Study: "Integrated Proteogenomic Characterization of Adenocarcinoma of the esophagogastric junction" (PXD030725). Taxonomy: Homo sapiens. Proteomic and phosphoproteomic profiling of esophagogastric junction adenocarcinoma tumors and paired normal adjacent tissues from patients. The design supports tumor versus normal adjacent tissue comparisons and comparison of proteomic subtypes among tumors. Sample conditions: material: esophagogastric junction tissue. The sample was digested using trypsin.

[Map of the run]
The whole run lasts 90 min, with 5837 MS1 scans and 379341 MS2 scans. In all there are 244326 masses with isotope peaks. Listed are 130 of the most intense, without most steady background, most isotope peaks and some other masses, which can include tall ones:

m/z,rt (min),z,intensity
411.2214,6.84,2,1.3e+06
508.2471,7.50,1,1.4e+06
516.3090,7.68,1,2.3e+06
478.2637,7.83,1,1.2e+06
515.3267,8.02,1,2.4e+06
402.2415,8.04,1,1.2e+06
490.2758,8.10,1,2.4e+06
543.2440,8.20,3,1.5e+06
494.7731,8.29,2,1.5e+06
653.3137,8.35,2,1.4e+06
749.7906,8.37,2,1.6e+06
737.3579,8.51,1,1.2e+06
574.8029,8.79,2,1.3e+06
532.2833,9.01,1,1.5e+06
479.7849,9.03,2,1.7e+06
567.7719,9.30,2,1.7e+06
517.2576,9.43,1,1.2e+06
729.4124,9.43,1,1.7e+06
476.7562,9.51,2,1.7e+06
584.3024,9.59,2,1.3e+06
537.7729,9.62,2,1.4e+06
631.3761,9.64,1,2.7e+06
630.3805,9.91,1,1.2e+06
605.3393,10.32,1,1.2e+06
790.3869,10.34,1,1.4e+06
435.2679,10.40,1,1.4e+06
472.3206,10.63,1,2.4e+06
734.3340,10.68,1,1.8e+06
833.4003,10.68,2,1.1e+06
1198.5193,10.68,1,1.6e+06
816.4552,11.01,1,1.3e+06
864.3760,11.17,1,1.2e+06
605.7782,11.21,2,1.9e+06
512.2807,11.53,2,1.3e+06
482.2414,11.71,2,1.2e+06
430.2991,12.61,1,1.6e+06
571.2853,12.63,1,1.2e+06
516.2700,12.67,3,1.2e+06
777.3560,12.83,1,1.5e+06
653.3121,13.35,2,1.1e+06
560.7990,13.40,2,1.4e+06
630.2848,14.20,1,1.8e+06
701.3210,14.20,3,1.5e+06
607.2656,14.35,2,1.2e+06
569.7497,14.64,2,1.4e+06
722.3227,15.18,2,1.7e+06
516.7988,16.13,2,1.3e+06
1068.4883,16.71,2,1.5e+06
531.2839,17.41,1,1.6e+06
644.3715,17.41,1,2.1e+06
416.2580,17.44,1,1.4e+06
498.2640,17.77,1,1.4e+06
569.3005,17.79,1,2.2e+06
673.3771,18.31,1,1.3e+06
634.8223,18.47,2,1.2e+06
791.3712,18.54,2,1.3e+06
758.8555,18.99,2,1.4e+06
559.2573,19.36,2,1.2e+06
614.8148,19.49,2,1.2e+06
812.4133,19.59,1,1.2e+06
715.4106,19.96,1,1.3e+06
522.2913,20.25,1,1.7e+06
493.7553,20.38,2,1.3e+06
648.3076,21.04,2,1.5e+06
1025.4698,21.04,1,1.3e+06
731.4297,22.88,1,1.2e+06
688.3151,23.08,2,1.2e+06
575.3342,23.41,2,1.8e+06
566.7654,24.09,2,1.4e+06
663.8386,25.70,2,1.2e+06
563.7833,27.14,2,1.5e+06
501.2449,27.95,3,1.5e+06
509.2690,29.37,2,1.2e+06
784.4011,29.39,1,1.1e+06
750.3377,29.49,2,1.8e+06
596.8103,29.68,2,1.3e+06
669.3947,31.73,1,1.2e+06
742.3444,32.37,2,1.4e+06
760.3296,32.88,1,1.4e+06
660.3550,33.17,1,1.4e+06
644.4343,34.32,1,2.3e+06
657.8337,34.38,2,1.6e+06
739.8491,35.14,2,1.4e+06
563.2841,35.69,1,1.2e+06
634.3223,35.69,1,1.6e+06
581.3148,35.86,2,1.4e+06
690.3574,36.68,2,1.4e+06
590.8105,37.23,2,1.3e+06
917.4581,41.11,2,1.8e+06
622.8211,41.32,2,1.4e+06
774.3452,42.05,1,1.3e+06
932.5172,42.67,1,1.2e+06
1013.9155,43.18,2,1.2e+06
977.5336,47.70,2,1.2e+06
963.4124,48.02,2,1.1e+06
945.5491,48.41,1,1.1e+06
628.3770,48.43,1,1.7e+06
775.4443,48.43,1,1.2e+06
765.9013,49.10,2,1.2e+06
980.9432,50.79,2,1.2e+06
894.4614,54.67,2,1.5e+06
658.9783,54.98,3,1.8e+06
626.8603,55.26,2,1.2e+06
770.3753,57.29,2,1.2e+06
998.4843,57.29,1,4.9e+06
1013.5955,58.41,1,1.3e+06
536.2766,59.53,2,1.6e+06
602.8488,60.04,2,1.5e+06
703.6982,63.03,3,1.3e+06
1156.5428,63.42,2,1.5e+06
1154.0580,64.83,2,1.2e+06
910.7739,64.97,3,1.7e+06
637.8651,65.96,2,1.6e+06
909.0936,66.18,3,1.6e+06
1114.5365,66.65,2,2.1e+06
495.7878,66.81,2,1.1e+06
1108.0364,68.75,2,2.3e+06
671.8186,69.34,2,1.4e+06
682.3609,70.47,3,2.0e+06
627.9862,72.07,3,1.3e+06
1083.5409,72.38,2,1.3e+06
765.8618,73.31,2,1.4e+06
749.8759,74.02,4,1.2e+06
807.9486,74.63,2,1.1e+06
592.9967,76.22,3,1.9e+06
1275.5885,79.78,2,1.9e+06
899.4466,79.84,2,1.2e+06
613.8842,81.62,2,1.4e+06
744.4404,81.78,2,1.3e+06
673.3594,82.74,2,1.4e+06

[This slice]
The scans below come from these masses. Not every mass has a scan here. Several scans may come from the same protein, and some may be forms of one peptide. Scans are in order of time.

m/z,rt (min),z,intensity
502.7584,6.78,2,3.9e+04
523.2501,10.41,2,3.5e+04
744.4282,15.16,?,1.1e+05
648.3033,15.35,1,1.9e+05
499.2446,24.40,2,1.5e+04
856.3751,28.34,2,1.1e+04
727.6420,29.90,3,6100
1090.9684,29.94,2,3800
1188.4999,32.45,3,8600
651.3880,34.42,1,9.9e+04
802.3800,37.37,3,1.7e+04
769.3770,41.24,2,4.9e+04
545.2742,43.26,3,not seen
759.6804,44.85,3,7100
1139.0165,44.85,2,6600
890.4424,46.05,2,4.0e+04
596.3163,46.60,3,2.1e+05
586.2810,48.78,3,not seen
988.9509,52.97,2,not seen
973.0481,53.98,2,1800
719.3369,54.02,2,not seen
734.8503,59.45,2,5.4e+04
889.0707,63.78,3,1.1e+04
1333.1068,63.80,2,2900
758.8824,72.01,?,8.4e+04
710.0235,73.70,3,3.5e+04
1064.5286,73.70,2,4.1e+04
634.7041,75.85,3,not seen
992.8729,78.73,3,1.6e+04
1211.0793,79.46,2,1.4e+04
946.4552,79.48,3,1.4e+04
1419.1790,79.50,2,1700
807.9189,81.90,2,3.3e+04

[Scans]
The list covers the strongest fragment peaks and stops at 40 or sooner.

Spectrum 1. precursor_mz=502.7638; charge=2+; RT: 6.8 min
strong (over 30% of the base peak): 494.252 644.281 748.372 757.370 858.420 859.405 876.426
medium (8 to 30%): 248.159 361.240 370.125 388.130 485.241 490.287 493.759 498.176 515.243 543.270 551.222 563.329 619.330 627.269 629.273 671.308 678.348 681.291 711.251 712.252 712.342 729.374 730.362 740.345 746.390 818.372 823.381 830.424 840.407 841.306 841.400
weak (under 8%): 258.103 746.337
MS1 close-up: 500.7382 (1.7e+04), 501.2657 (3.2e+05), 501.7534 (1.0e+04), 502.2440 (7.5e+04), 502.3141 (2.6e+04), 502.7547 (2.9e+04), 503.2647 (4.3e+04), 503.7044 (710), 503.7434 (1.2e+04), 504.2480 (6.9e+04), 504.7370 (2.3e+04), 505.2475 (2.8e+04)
Interpretation: KQEEELTK, probability 99%
From: UBX domain-containing protein 4 (UBXN4, Q92575)
Fragment annotation:
248.159	y2
361.240	y3
490.287	y4
493.759	precursor-H2O++
494.252	precursor-NH3++
515.243	b4
619.330	y5
627.269	b5-NH3
644.281	b5
729.374	a6
730.362	y6-H2O
740.345	b6-NH3
748.372	y6
757.370	b6
830.424	a7
840.407	b7-H2O
841.400	b7-NH3
858.420	b7
859.405	y7-NH3
876.426	y7

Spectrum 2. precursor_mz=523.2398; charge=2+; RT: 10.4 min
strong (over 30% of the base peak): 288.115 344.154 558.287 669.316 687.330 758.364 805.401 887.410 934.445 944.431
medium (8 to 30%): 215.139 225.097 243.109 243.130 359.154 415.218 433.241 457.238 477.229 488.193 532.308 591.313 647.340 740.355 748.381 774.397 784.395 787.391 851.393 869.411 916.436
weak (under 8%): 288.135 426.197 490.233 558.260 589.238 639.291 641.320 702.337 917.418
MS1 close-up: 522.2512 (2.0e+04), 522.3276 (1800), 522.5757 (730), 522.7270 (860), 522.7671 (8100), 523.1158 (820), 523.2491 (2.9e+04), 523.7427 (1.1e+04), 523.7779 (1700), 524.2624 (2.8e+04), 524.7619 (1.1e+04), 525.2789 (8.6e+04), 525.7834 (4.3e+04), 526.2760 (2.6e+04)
Interpretation: TGEAETITSH, probability 99%
From: ER lumen protein-retaining receptor 1 (KDELR1, P24390)
Fragment annotation:
215.139	int TI
225.097	y2-H2O
243.109	y2
288.115	b3
344.154	y3
359.154	b4
415.218	int AETI
457.238	y4
488.193	b5
558.287	y5
589.238	b6
669.316	y6-H2O
687.330	y6
702.337	b7
740.355	y7-H2O
758.364	y7
869.411	y8-H2O
887.410	y8
944.431	y9

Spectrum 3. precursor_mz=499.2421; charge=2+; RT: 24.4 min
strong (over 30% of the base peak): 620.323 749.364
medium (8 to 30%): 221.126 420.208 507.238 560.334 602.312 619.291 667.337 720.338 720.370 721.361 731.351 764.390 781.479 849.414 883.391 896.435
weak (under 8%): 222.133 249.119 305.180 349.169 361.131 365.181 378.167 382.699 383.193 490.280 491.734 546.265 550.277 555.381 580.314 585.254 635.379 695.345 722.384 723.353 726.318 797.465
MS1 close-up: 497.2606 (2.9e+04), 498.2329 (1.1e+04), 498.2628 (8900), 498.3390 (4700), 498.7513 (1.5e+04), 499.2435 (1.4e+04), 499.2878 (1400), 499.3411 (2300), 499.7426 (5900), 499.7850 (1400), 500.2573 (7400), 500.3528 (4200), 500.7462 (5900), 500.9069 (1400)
Interpretation: TFEISASDK, probability 99%
From: Switch-associated protein 70 (SWAP70, Q9UH65)
Fragment annotation:
221.126	a2
249.119	b2
349.169	y3
378.167	b3
420.208	y4
507.238	y5
602.312	y6-H2O
620.323	y6
731.351	y7-H2O
749.364	y7
896.435	y8

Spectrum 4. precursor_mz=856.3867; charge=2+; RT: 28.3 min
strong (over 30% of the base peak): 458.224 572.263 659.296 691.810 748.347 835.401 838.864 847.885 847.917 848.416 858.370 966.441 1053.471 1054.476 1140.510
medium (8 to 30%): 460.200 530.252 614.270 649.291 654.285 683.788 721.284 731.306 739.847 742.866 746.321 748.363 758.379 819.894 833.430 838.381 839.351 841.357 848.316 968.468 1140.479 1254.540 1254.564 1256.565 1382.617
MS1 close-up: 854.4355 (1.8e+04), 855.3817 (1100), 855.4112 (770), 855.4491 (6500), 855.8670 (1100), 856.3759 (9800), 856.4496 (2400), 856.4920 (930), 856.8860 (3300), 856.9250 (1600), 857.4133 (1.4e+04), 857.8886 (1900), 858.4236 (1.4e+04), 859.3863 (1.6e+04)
Interpretation: TDLQNSSMSEEELTK, probability 99%
From: Peroxisomal biogenesis factor 19 (PEX19, P40855)
Fragment annotation:
458.224	b4
572.263	b5
659.296	b6
691.810	y12++
739.847	y13-NH3++
746.321	b7
748.347	y13++
748.363	y6
835.401	y7
847.885	precursor-NH3++
966.441	y8
1053.471	y9
1054.476	y9 M+1
1140.510	y10
1254.540	y11
1382.617	y12

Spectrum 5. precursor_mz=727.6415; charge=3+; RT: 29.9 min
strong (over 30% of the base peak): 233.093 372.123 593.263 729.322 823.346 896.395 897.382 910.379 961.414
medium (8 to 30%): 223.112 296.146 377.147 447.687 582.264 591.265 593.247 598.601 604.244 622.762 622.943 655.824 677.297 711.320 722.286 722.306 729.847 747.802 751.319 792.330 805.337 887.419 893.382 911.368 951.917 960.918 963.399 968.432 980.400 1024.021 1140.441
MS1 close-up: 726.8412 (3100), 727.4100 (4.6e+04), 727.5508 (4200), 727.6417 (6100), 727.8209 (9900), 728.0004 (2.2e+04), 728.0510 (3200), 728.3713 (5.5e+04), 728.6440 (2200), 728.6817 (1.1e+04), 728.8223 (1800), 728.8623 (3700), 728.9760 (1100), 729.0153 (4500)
Interpretation: EMEPISHSSC[+57.0215]LSTEGMEEK, probability 90%
From: Isoform 2 of V-set and immunoglobulin domain-containing protein 1 (VSIG1, Q86XK7-2)
Fragment annotation:
233.093	a2
372.123	b3-H2O
582.264	b5-H2O
593.263	y5
722.306	y6
747.802	y13++
805.337	y7-H2O
823.346	y7
893.382	b8-H2O
896.395	y16++
910.379	y8
951.917	y17-H2O++
960.918	y17++
961.414	y17++ M+1
980.400	b9-H2O
1140.441	b10-H2O

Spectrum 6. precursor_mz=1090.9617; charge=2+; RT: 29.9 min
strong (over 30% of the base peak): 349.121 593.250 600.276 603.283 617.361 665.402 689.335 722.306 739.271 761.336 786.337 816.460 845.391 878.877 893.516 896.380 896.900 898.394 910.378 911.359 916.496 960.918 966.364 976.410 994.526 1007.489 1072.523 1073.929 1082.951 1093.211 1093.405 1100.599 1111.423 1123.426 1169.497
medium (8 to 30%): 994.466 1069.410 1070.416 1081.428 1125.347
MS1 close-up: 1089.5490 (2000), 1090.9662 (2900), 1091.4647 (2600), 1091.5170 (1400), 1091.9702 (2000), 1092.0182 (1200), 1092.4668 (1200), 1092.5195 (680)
The same neutral mass as scan 5, at another charge and at about the same time. Shared peaks include scan 5's y5, y6, y8, y16++ and y17++.
Interpretation: EMEPISHSSC[+57.0215]LSTEGMEEK, probability 90%
From: Isoform 2 of V-set and immunoglobulin domain-containing protein 1 (VSIG1, Q86XK7-2)
Fragment annotation:
593.250	y5
600.276	b5
722.306	y6
896.380	y16++
910.378	y8
960.918	y17++

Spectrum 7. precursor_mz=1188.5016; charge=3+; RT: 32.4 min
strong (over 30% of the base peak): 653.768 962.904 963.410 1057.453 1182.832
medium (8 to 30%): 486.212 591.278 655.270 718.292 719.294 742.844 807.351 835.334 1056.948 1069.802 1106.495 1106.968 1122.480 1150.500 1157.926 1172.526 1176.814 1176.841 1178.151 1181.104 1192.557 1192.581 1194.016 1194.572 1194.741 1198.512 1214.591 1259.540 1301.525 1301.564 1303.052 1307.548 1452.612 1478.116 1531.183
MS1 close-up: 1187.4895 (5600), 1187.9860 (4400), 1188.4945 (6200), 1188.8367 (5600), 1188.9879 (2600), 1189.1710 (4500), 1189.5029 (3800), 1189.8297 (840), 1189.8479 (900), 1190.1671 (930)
Interpretation: SETSVAN[+0.9840]GSQSESSVSTPSASFEPNNTC[+57.0215]ENSQSR, probability 35% or SETSVANGSQSESSVSTPSASFEPNNTC[+57.0215]ENSQSR selected as M+1, probability 15%
Either deamidation, or the instrument picked a heavier isotope.
From: UBX domain-containing protein 4 (UBXN4, Q92575), if the peptide is right
Fragment annotation for the first candidate:
486.212	b5-H2O
591.278	y5
653.768	y11++
718.292	y12++
835.334	y14++
962.904	y17++
963.410	y8-H2O
1056.948	y19++
1057.453	y19++ M+1
1106.495	y20++
1182.832	precursor-NH3+++
1301.564	y24++

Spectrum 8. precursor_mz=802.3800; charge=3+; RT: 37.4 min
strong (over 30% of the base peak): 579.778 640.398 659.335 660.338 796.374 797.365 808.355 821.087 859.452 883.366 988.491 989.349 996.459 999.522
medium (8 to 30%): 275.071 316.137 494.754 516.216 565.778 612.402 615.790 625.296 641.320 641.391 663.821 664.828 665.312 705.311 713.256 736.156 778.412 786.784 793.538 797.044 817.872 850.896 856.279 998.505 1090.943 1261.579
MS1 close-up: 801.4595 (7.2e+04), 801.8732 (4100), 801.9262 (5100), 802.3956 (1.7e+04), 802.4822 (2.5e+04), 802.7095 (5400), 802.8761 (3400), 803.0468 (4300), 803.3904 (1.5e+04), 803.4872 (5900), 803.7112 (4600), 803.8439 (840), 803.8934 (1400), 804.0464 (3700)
Interpretation: KGDILLDENC[+57.0215]C[+57.0215]VESLPDKDGK, probability 90%
From: Switch-associated protein 70 (SWAP70, Q9UH65)
Fragment annotation:
494.754	y9++
579.778	b10++
615.790	y11-NH3++
640.398	b6
641.320	y6-H2O
659.335	y6
796.374	precursor-H2O+++
808.355	b14-H2O++
859.452	y8
883.366	y15++
988.491	y9
996.459	y17++
998.505	b9

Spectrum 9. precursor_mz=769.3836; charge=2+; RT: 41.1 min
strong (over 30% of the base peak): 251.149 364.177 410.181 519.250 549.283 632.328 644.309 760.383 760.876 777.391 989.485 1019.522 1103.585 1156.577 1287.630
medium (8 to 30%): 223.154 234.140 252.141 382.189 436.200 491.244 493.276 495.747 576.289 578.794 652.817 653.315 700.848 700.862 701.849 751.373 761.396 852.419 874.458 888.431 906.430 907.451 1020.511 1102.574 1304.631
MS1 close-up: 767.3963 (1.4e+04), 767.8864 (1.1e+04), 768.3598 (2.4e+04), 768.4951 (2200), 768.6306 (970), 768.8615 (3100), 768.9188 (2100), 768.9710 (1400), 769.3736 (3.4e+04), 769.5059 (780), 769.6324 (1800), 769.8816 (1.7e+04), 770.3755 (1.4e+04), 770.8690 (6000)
Interpretation: HLMHLELDISDSK, probability 99%
From: NADPH--cytochrome P450 reductase (POR, P16435)
Fragment annotation:
223.154	a2
234.140	y2
251.149	b2
364.177	b3-H2O
382.189	b3
436.200	y4
493.276	int HLEL
519.250	b4
549.283	y5
578.794	y10++
632.328	b5
644.309	y11++
652.817	b11++
700.862	y12++
760.383	precursor-H2O++
760.876	precursor-NH3++
777.391	y7
874.458	b7
888.431	y8-H2O
906.430	y8
989.485	b8
1019.522	y9
1102.574	b9
1156.577	y10
1287.630	y11
1304.631	b11

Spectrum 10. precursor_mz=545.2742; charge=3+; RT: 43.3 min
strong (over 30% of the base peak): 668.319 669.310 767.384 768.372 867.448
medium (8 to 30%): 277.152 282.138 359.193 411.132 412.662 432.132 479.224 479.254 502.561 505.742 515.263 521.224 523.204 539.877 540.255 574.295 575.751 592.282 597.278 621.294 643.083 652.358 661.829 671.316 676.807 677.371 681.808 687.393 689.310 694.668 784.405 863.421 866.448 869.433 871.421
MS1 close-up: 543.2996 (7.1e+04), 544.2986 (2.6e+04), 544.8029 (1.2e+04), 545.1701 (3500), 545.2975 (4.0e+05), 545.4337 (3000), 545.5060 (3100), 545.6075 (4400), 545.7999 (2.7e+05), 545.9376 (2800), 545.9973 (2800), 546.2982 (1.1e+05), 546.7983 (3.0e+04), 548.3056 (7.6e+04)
Interpretation: SVHIC[+57.0215]AVVVEYETK, probability 90%
From: NADPH--cytochrome P450 reductase (POR, P16435)
Fragment annotation:
359.193	y3-H2O
521.224	int VEYE
523.204	int EYET
597.278	b5
668.319	b6
669.310	y5
767.384	b7
768.372	y6
866.448	b8
867.448	y7

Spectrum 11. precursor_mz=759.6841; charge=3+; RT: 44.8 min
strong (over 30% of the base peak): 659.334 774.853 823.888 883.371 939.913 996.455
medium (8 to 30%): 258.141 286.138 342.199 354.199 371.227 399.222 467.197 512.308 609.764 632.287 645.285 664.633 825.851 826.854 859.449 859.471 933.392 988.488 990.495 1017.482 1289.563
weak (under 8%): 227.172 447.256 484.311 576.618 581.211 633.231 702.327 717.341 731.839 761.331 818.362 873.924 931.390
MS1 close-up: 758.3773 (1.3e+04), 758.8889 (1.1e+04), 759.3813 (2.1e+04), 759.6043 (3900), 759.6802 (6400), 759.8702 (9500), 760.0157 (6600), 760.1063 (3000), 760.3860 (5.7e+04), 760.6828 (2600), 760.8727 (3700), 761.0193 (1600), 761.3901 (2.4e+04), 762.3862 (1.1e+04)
Against scan 8, this peptide measures about 128.09 Da lighter. Shared peaks include scan 8's y6, y8, y9, y15++ and y17++. Shifted by that mass: that scan's b6 to 512.308 (b5 here).
Interpretation: GDILLDENC[+57.0215]C[+57.0215]VESLPDKDGK, probability 90%
From: Switch-associated protein 70 (SWAP70, Q9UH65)
Fragment annotation:
258.141	a3
286.138	b3
342.199	int DIL
371.227	a4
399.222	b4
447.256	y4
484.311	a5
512.308	b5
659.334	y6
761.331	y13++
825.851	y14++
859.449	y8
883.371	y15++
931.390	y16-NH3++
939.913	y16++
988.488	y9
996.455	y17++
1289.563	b11

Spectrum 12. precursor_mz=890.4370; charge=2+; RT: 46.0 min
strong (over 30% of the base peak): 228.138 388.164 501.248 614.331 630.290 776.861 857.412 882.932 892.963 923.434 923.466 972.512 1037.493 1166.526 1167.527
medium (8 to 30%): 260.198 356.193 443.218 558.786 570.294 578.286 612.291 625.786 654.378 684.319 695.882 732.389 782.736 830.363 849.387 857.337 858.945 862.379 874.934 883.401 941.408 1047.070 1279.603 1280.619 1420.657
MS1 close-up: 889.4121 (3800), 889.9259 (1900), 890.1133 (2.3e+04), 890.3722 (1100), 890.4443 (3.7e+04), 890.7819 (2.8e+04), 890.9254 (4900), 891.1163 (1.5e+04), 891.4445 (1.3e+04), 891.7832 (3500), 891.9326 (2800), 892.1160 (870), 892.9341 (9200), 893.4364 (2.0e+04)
Interpretation: INC[+57.0215]LIENPTFDSQTK, probability 99%
From: DNA topoisomerase 2-beta (TOP2B, Q02880)
Fragment annotation:
228.138	b2
388.164	b3
501.248	b4
578.286	y5
614.331	b5
776.861	y13++
857.412	b7
923.434	y8
1037.493	y9
1166.526	y10
1167.527	y10 M+1
1279.603	y11

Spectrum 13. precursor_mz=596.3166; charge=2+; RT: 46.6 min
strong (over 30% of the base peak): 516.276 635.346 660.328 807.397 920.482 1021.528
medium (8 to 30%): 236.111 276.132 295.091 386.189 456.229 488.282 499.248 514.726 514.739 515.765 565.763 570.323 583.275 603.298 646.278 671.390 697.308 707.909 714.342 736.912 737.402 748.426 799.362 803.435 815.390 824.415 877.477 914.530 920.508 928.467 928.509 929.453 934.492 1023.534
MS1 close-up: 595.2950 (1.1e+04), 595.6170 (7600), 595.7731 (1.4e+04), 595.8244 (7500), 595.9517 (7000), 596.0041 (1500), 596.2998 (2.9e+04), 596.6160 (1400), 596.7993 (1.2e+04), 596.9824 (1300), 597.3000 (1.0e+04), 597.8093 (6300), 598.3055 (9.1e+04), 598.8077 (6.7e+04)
Interpretation: AVSGEIFVVDR, probability 99%
From: DNA topoisomerase 2-beta (TOP2B, Q02880)
Fragment annotation:
488.282	y4
635.346	y5
748.426	y6
803.435	b8
877.477	y7
934.492	y8
1021.528	y9

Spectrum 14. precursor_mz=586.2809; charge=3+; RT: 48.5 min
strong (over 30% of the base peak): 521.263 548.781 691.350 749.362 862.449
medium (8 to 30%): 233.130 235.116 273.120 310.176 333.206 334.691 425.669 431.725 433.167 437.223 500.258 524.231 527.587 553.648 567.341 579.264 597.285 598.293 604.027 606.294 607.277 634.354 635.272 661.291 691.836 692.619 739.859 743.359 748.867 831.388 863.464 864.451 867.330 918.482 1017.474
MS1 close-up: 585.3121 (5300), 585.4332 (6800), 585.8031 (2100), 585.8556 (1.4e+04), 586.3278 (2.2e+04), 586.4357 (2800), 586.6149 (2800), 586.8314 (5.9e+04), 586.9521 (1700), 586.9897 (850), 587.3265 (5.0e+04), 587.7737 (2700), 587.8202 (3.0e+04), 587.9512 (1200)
Interpretation: M[+15.9949]LDGLDPHPMLPNYK, probability 99%
From: DNA topoisomerase 2-beta (TOP2B, Q02880)
Fragment annotation:
233.130	a2
310.176	y2
431.725	y7++
433.167	b4
500.258	y8++
521.263	y4
548.781	y9++
597.285	y10-H2O++
606.294	y10++
634.354	y5
661.291	b6
691.350	y12++
739.859	y13-H2O++
748.867	y13++
749.362	y13++ M+1
862.449	y7

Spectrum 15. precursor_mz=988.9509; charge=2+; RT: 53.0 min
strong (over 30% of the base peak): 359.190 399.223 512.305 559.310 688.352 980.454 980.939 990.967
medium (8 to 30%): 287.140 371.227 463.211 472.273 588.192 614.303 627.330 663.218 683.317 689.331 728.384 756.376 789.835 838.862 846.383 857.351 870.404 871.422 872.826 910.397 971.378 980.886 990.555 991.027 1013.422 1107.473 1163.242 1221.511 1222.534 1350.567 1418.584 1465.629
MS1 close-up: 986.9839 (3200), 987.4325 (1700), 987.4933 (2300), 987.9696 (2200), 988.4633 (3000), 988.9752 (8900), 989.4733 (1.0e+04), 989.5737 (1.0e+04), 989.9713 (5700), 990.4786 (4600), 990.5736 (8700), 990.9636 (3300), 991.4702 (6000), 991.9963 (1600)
Against scan 11, the neutral mass is about 300.14 Da lighter. Recurring here: scan 11's b4 and b5. Moved by the same mass, divided by the ion's charge: that scan's y6 to 359.190 (y3 here), y8 to 559.310 (y5 here), y9 to 688.352 (y6 here), y16++ to 789.835 (y13++ here), y17++ to 846.383 (y14++ here).
Interpretation: GDILLDENC[+57.0215]C[+57.0215]VESLPDK, probability 99%
From: Switch-associated protein 70 (SWAP70, Q9UH65)
Fragment annotation:
359.190	y3
371.227	a4
399.223	b4
472.273	y4
512.305	b5
559.310	y5
627.330	b6
688.352	y6
756.376	b7
789.835	y13++
846.383	y14++
870.404	b8
980.454	precursor-NH3++
1013.422	b9-NH3
1107.473	y9
1221.511	y10
1350.567	y11
1418.584	b12

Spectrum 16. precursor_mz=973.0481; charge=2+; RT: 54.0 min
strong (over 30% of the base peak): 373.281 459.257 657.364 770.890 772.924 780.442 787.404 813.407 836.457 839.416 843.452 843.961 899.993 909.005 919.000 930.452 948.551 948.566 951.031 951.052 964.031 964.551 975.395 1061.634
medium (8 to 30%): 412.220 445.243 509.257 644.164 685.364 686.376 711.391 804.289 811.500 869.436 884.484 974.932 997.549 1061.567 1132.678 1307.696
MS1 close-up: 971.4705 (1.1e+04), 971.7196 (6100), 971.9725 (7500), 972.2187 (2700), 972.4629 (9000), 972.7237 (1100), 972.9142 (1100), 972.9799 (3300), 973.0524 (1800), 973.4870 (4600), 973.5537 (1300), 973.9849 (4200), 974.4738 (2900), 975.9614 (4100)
Interpretation: KQEWIQAIHSTIHLLK, probability 99%
From: Switch-associated protein 70 (SWAP70, Q9UH65)
Fragment annotation:
373.281	y3
657.364	a5
685.364	b5
780.442	y13++
811.500	y7
836.457	y14-NH3++
843.452	b14++
843.961	b14++ M+1
899.993	b15++
909.005	y15++
948.566	y8
964.031	precursor-H2O++
964.551	precursor-NH3++
997.549	b8
1061.634	y9
1132.678	y10

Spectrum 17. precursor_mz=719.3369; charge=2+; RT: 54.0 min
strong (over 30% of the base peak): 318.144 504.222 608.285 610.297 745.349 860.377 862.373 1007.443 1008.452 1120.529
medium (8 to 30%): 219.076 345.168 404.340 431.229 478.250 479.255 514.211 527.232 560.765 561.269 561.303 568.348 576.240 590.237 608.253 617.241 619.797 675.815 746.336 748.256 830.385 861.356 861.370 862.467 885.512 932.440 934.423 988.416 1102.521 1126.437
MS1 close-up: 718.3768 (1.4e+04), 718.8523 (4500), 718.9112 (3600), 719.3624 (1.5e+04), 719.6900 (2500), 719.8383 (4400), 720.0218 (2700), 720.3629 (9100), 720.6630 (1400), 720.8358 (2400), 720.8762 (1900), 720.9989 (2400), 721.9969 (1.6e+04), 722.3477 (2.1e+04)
Interpretation: SMVLFDHMGC[+57.0215]LK, probability 99%
From: DNA topoisomerase 2-beta (TOP2B, Q02880)
Fragment annotation:
219.076	b2
318.144	b3
431.229	b4
504.222	y8++
560.765	y9++
608.285	y5
610.297	y10++
675.815	y11++
745.349	y6
830.385	b7
860.377	y7
1007.443	y8
1008.452	y8 M+1
1102.521	y9-H2O
1120.529	y9

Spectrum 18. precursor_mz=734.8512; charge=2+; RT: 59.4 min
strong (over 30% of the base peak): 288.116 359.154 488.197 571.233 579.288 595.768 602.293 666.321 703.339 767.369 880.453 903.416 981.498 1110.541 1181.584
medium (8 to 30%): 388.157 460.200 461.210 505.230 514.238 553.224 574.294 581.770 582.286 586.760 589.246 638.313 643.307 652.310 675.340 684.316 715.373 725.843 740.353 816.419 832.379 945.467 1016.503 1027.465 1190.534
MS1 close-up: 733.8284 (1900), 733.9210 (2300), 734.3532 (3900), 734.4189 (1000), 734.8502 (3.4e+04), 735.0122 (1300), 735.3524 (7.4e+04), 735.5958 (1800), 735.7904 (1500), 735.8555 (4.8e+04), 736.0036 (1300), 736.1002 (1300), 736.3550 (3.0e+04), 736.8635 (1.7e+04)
Compared with scan 2, the neutral mass is about 423.22 Da heavier. Recurring here: scan 2's b3, b4, b5 and b6. Shifted by that mass: scan 2's y2 to 666.321 (y5 here), y3 to 767.369 (y6 here), y4 to 880.453 (y7 here), y5 to 981.498 (y8 here), y6 to 1110.541 (y9 here).
Interpretation: TGEAETITSHYLF, probability 99%
From: ER lumen protein-retaining receptor 1 (KDELR1, P24390)
Fragment annotation:
288.116	b3
359.154	b4
388.157	int SHY
460.200	a5
488.197	b5
505.230	b10-H2O++
514.238	b10++
571.233	b6-H2O
579.288	y4
582.286	y10-H2O++
586.760	b11-H2O++
589.246	b6
595.768	b11++
643.307	b12-H2O++
652.310	b12++
666.321	y5
725.843	precursor-H2O++
767.369	y6
880.453	y7
981.498	y8
1027.465	b10
1110.541	y9
1181.584	y10
1190.534	b11

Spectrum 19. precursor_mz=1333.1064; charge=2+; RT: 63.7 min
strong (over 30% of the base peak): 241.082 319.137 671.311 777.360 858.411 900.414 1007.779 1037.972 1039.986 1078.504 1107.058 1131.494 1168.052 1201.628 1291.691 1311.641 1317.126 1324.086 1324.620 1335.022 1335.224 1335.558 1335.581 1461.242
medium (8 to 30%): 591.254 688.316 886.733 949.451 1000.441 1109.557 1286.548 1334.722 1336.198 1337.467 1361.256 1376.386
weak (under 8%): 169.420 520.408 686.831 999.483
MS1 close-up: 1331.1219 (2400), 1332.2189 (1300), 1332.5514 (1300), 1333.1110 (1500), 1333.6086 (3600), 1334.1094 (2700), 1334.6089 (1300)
Interpretation: EQFWPAVC[+57.0215]EHFGVEATGEESSIR, probability 90%
From: NADPH--cytochrome P450 reductase (POR, P16435)
Fragment annotation:
241.082	b2-NH3
591.254	b4
688.316	b5
777.360	y7
858.411	b7
949.451	y9
1000.441	b8-H2O
1037.972	b18++
1078.504	y10
1324.086	precursor-H2O++

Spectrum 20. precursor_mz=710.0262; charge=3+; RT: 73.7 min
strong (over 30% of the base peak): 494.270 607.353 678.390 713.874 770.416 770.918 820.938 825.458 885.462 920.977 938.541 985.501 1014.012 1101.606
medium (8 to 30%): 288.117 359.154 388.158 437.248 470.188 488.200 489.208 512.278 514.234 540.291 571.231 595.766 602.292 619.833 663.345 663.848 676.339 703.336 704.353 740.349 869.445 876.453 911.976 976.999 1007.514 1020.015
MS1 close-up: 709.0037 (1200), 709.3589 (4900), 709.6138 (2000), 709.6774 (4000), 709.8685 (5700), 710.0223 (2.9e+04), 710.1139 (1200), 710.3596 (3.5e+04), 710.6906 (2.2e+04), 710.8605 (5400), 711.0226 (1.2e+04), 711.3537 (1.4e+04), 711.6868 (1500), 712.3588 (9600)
Compared with scan 18, the neutral mass is about 659.37 Da heavier. Recurring here: scan 18's b3, b4, b5, b10++ and b11++.
Interpretation: TGEAETITSHYLFALGVYR, probability 99%
From: ER lumen protein-retaining receptor 1 (KDELR1, P24390)
Fragment annotation:
288.117	b3
359.154	b4
388.158	int SHY
437.248	y3
470.188	b5-H2O
488.200	b5
489.208	int TSHY
494.270	y4
514.234	b10++
571.231	b6-H2O
595.766	b11++
607.353	y5
619.833	y10++
663.345	y11++
676.339	y18+++
678.390	y6
704.353	precursor-NH3+++
713.874	y12++
770.416	y13++
770.918	y13++ M+1
820.938	y14++
825.458	y7
876.453	y15-H2O++
885.462	y15++
911.976	y16-H2O++
920.977	y16++
938.541	y8
985.501	y17++
1014.012	y18++
1101.606	y9

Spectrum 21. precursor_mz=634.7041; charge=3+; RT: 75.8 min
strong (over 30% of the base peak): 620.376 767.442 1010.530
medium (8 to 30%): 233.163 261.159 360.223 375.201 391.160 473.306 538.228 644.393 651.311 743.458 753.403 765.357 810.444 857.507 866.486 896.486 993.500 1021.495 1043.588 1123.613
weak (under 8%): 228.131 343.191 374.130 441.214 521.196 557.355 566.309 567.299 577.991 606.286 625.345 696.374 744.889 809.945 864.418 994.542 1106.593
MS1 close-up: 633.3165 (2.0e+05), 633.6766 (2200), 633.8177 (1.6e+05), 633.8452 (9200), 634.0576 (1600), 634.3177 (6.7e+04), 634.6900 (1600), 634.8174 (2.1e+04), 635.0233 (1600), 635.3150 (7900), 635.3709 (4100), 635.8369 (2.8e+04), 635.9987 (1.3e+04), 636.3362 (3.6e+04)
Interpretation: GLLINFIHHNWPSLLK, probability 90%
From: DNA topoisomerase 2-beta (TOP2B, Q02880)
Fragment annotation:
557.355	y5
566.309	y9++
577.991	y14+++
696.374	y11++
743.458	y6
744.889	y12-NH3++
753.403	y12++
809.945	y13++
810.444	y13++ M+1
866.486	y14++
994.542	y8

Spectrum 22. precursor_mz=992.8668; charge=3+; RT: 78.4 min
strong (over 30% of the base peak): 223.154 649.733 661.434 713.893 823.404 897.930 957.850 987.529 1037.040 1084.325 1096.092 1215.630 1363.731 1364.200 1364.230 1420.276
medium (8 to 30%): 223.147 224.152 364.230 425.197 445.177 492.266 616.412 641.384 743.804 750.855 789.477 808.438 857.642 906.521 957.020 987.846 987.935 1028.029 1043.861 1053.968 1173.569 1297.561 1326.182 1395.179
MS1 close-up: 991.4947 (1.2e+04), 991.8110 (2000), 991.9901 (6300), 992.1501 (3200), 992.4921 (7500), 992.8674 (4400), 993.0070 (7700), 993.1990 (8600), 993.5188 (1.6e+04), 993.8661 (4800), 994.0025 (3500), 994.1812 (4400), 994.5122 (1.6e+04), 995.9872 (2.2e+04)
Interpretation: HILAILQDC[+57.0215]PSLRPPIDHLC[+57.0215]ELLPR, probability 90%
From: NADPH--cytochrome P450 reductase (POR, P16435)
Fragment annotation:
223.154	a2
364.230	b3
661.434	b6
808.438	y13++
957.020	y16++
1028.029	y17-H2O++
1037.040	y17++
1363.731	y23++
1364.230	y23++ M+1
1420.276	y24++

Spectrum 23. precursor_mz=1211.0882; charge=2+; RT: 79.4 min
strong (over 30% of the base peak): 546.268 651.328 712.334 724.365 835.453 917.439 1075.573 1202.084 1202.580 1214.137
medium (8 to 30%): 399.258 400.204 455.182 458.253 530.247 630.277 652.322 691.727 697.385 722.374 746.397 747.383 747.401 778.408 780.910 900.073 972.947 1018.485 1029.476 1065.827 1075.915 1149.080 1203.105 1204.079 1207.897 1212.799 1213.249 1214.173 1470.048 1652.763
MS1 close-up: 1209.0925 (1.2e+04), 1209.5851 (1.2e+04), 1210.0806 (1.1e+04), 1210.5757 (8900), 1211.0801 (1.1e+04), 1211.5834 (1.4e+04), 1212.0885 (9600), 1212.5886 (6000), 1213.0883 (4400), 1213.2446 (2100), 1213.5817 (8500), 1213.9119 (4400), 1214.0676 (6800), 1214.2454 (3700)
Interpretation: QFAAQTVGNTYGNFSLATMFPR, probability 90%
From: UBX domain-containing protein 4 (UBXN4, Q92575)
Fragment annotation:
400.204	b4-H2O
546.268	b5
630.277	b6-NH3
651.328	y5
722.374	y6
746.397	b7
835.453	y7
917.439	b9
1018.485	b10
1029.476	y19-NH3++
1202.084	precursor-H2O++
1202.580	precursor-NH3++

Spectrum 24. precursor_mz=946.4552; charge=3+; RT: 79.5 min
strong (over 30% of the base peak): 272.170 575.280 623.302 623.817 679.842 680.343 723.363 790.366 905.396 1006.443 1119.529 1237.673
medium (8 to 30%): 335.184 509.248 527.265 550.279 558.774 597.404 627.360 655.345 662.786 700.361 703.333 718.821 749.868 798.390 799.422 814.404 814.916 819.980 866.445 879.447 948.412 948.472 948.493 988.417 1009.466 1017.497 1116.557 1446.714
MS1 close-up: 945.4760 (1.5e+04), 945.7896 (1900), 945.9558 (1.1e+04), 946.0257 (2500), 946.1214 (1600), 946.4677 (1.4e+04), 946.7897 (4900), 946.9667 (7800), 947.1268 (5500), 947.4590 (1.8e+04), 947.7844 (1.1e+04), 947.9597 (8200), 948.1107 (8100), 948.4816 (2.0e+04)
Interpretation: TPVVQEFESVELSC[+57.0215]IITDSQTSDPR, probability 90%
From: Junctional adhesion molecule C (JAM3, Q9BX67)
Fragment annotation:
272.170	y2
575.280	y5
700.361	int PVVQEF
703.333	y6
790.366	y7
905.396	y8
988.417	y9-H2O
1006.443	y9
1017.497	b9
1116.557	b10
1119.529	y10

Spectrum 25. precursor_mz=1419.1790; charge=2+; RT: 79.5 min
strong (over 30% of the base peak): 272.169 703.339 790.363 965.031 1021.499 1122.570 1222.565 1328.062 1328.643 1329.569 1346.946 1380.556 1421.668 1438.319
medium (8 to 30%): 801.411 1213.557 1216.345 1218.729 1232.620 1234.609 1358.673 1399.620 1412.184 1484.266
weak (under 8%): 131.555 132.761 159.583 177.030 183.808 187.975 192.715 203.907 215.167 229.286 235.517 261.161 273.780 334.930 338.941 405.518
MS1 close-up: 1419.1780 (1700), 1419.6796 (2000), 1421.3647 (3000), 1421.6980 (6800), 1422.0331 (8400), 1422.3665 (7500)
The same neutral mass as scan 24, at another charge and at about the same time. Recurring here: that scan's y2, y6 and y7.
Interpretation: TPVVQEFESVELSC[+57.0215]IITDSQTSDPR, probability 85%
From: Junctional adhesion molecule C (JAM3, Q9BX67)
Fragment annotation:
272.169	y2
703.339	y6
790.363	y7
801.411	b7
1232.620	y11
1358.673	b12

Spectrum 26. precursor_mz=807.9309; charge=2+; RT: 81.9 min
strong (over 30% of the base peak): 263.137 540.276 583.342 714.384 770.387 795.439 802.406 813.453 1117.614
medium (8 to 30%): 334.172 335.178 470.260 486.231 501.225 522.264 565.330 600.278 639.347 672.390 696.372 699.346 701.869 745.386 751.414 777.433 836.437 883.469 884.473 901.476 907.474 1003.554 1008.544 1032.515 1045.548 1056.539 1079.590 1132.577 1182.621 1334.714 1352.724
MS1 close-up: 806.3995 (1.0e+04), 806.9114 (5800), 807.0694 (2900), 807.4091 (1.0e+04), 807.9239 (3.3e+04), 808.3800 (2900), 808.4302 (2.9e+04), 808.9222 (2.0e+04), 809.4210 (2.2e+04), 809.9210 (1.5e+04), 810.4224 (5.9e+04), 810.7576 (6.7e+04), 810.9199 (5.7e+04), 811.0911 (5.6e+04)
Interpretation: ATTPVIMVGPGTGVAPF, probability 99%
From: NADPH--cytochrome P450 reductase (POR, P16435)
Fragment annotation:
263.137	y2
334.172	y3
470.260	b5
565.330	b6-H2O
583.342	b6
696.372	b7-H2O
714.384	b7
745.386	y8
795.439	b8-H2O
802.406	y9
813.453	b8
883.469	y10-H2O
884.473	y10-H2O M+1
901.476	y10
1032.515	y11
1182.621	b13
1334.714	b15-H2O
1352.724	b15

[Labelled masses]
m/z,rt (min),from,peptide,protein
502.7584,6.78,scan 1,KQEEELTK,UBXN4
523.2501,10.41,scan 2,TGEAETITSH,KDELR1
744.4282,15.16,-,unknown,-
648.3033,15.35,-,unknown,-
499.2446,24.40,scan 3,TFEISASDK,SWAP70
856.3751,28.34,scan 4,TDLQNSSMSEEELTK,PEX19
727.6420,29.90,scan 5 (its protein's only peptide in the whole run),EMEPISHSSC[+57.0215]LSTEGMEEK,VSIG1 (rests on one peptide)
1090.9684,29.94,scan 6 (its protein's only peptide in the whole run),EMEPISHSSC[+57.0215]LSTEGMEEK,VSIG1 (rests on one peptide)
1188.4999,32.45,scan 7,SETSVAN[+0.9840]GSQSESSVSTPSASFEPNNTC[+57.0215]ENSQSR (only a guess),"UBXN4, if the peptide is right"
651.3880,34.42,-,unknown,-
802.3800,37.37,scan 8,KGDILLDENC[+57.0215]C[+57.0215]VESLPDKDGK,SWAP70
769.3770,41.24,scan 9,HLMHLELDISDSK,POR
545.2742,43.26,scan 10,SVHIC[+57.0215]AVVVEYETK,POR
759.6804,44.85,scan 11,GDILLDENC[+57.0215]C[+57.0215]VESLPDKDGK,SWAP70
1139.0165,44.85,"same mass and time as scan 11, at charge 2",GDILLDENC[+57.0215]C[+57.0215]VESLPDKDGK,SWAP70
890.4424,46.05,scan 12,INC[+57.0215]LIENPTFDSQTK,TOP2B
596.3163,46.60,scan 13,AVSGEIFVVDR,TOP2B
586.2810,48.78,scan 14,M[+15.9949]LDGLDPHPMLPNYK,TOP2B
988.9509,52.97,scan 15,GDILLDENC[+57.0215]C[+57.0215]VESLPDK,SWAP70
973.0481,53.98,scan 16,KQEWIQAIHSTIHLLK,SWAP70
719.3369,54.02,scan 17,SMVLFDHMGC[+57.0215]LK,TOP2B
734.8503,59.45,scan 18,TGEAETITSHYLF,KDELR1
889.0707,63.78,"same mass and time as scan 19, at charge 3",EQFWPAVC[+57.0215]EHFGVEATGEESSIR,POR
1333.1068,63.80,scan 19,EQFWPAVC[+57.0215]EHFGVEATGEESSIR,POR
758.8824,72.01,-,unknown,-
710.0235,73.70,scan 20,TGEAETITSHYLFALGVYR,KDELR1
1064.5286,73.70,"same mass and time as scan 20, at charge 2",TGEAETITSHYLFALGVYR,KDELR1
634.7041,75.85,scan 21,GLLINFIHHNWPSLLK,TOP2B
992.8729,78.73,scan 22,HILAILQDC[+57.0215]PSLRPPIDHLC[+57.0215]ELLPR,POR
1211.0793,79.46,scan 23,QFAAQTVGNTYGNFSLATMFPR,UBXN4
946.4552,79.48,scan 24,TPVVQEFESVELSC[+57.0215]IITDSQTSDPR,JAM3
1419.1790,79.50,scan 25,TPVVQEFESVELSC[+57.0215]IITDSQTSDPR,JAM3
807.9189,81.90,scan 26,ATTPVIMVGPGTGVAPF,POR

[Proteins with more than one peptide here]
- Scans 1 and 23: 2 peptides of UBX domain-containing protein 4 (UBXN4, Q92575). These scans cover residues 241-248 and 347-368 of its 508 residues. Scan 7 may belong here too.
- Scans 2, 18 and 20: 3 peptides of ER lumen protein-retaining receptor 1 (KDELR1, P24390). These scans cover residues 141-159 of its 212 residues.
- Scans 3, 8, 11, 15 and 16: 5 peptides of Switch-associated protein 70 (SWAP70, Q9UH65). These scans cover residues 251-271, 283-291 and 294-309 of its 585 residues.
- Scans 9, 10, 19, 22 and 26: 5 peptides of NADPH--cytochrome P450 reductase (POR, P16435). These scans cover residues 221-243, 299-311, 426-450, 468-481 and 524-540 of its 677 residues.
- Scans 12, 13, 14, 17 and 21: 5 peptides of DNA topoisomerase 2-beta (TOP2B, Q02880). These scans cover residues 385-399, 572-587, 900-914, 929-939 and 1020-1031 of its 1626 residues.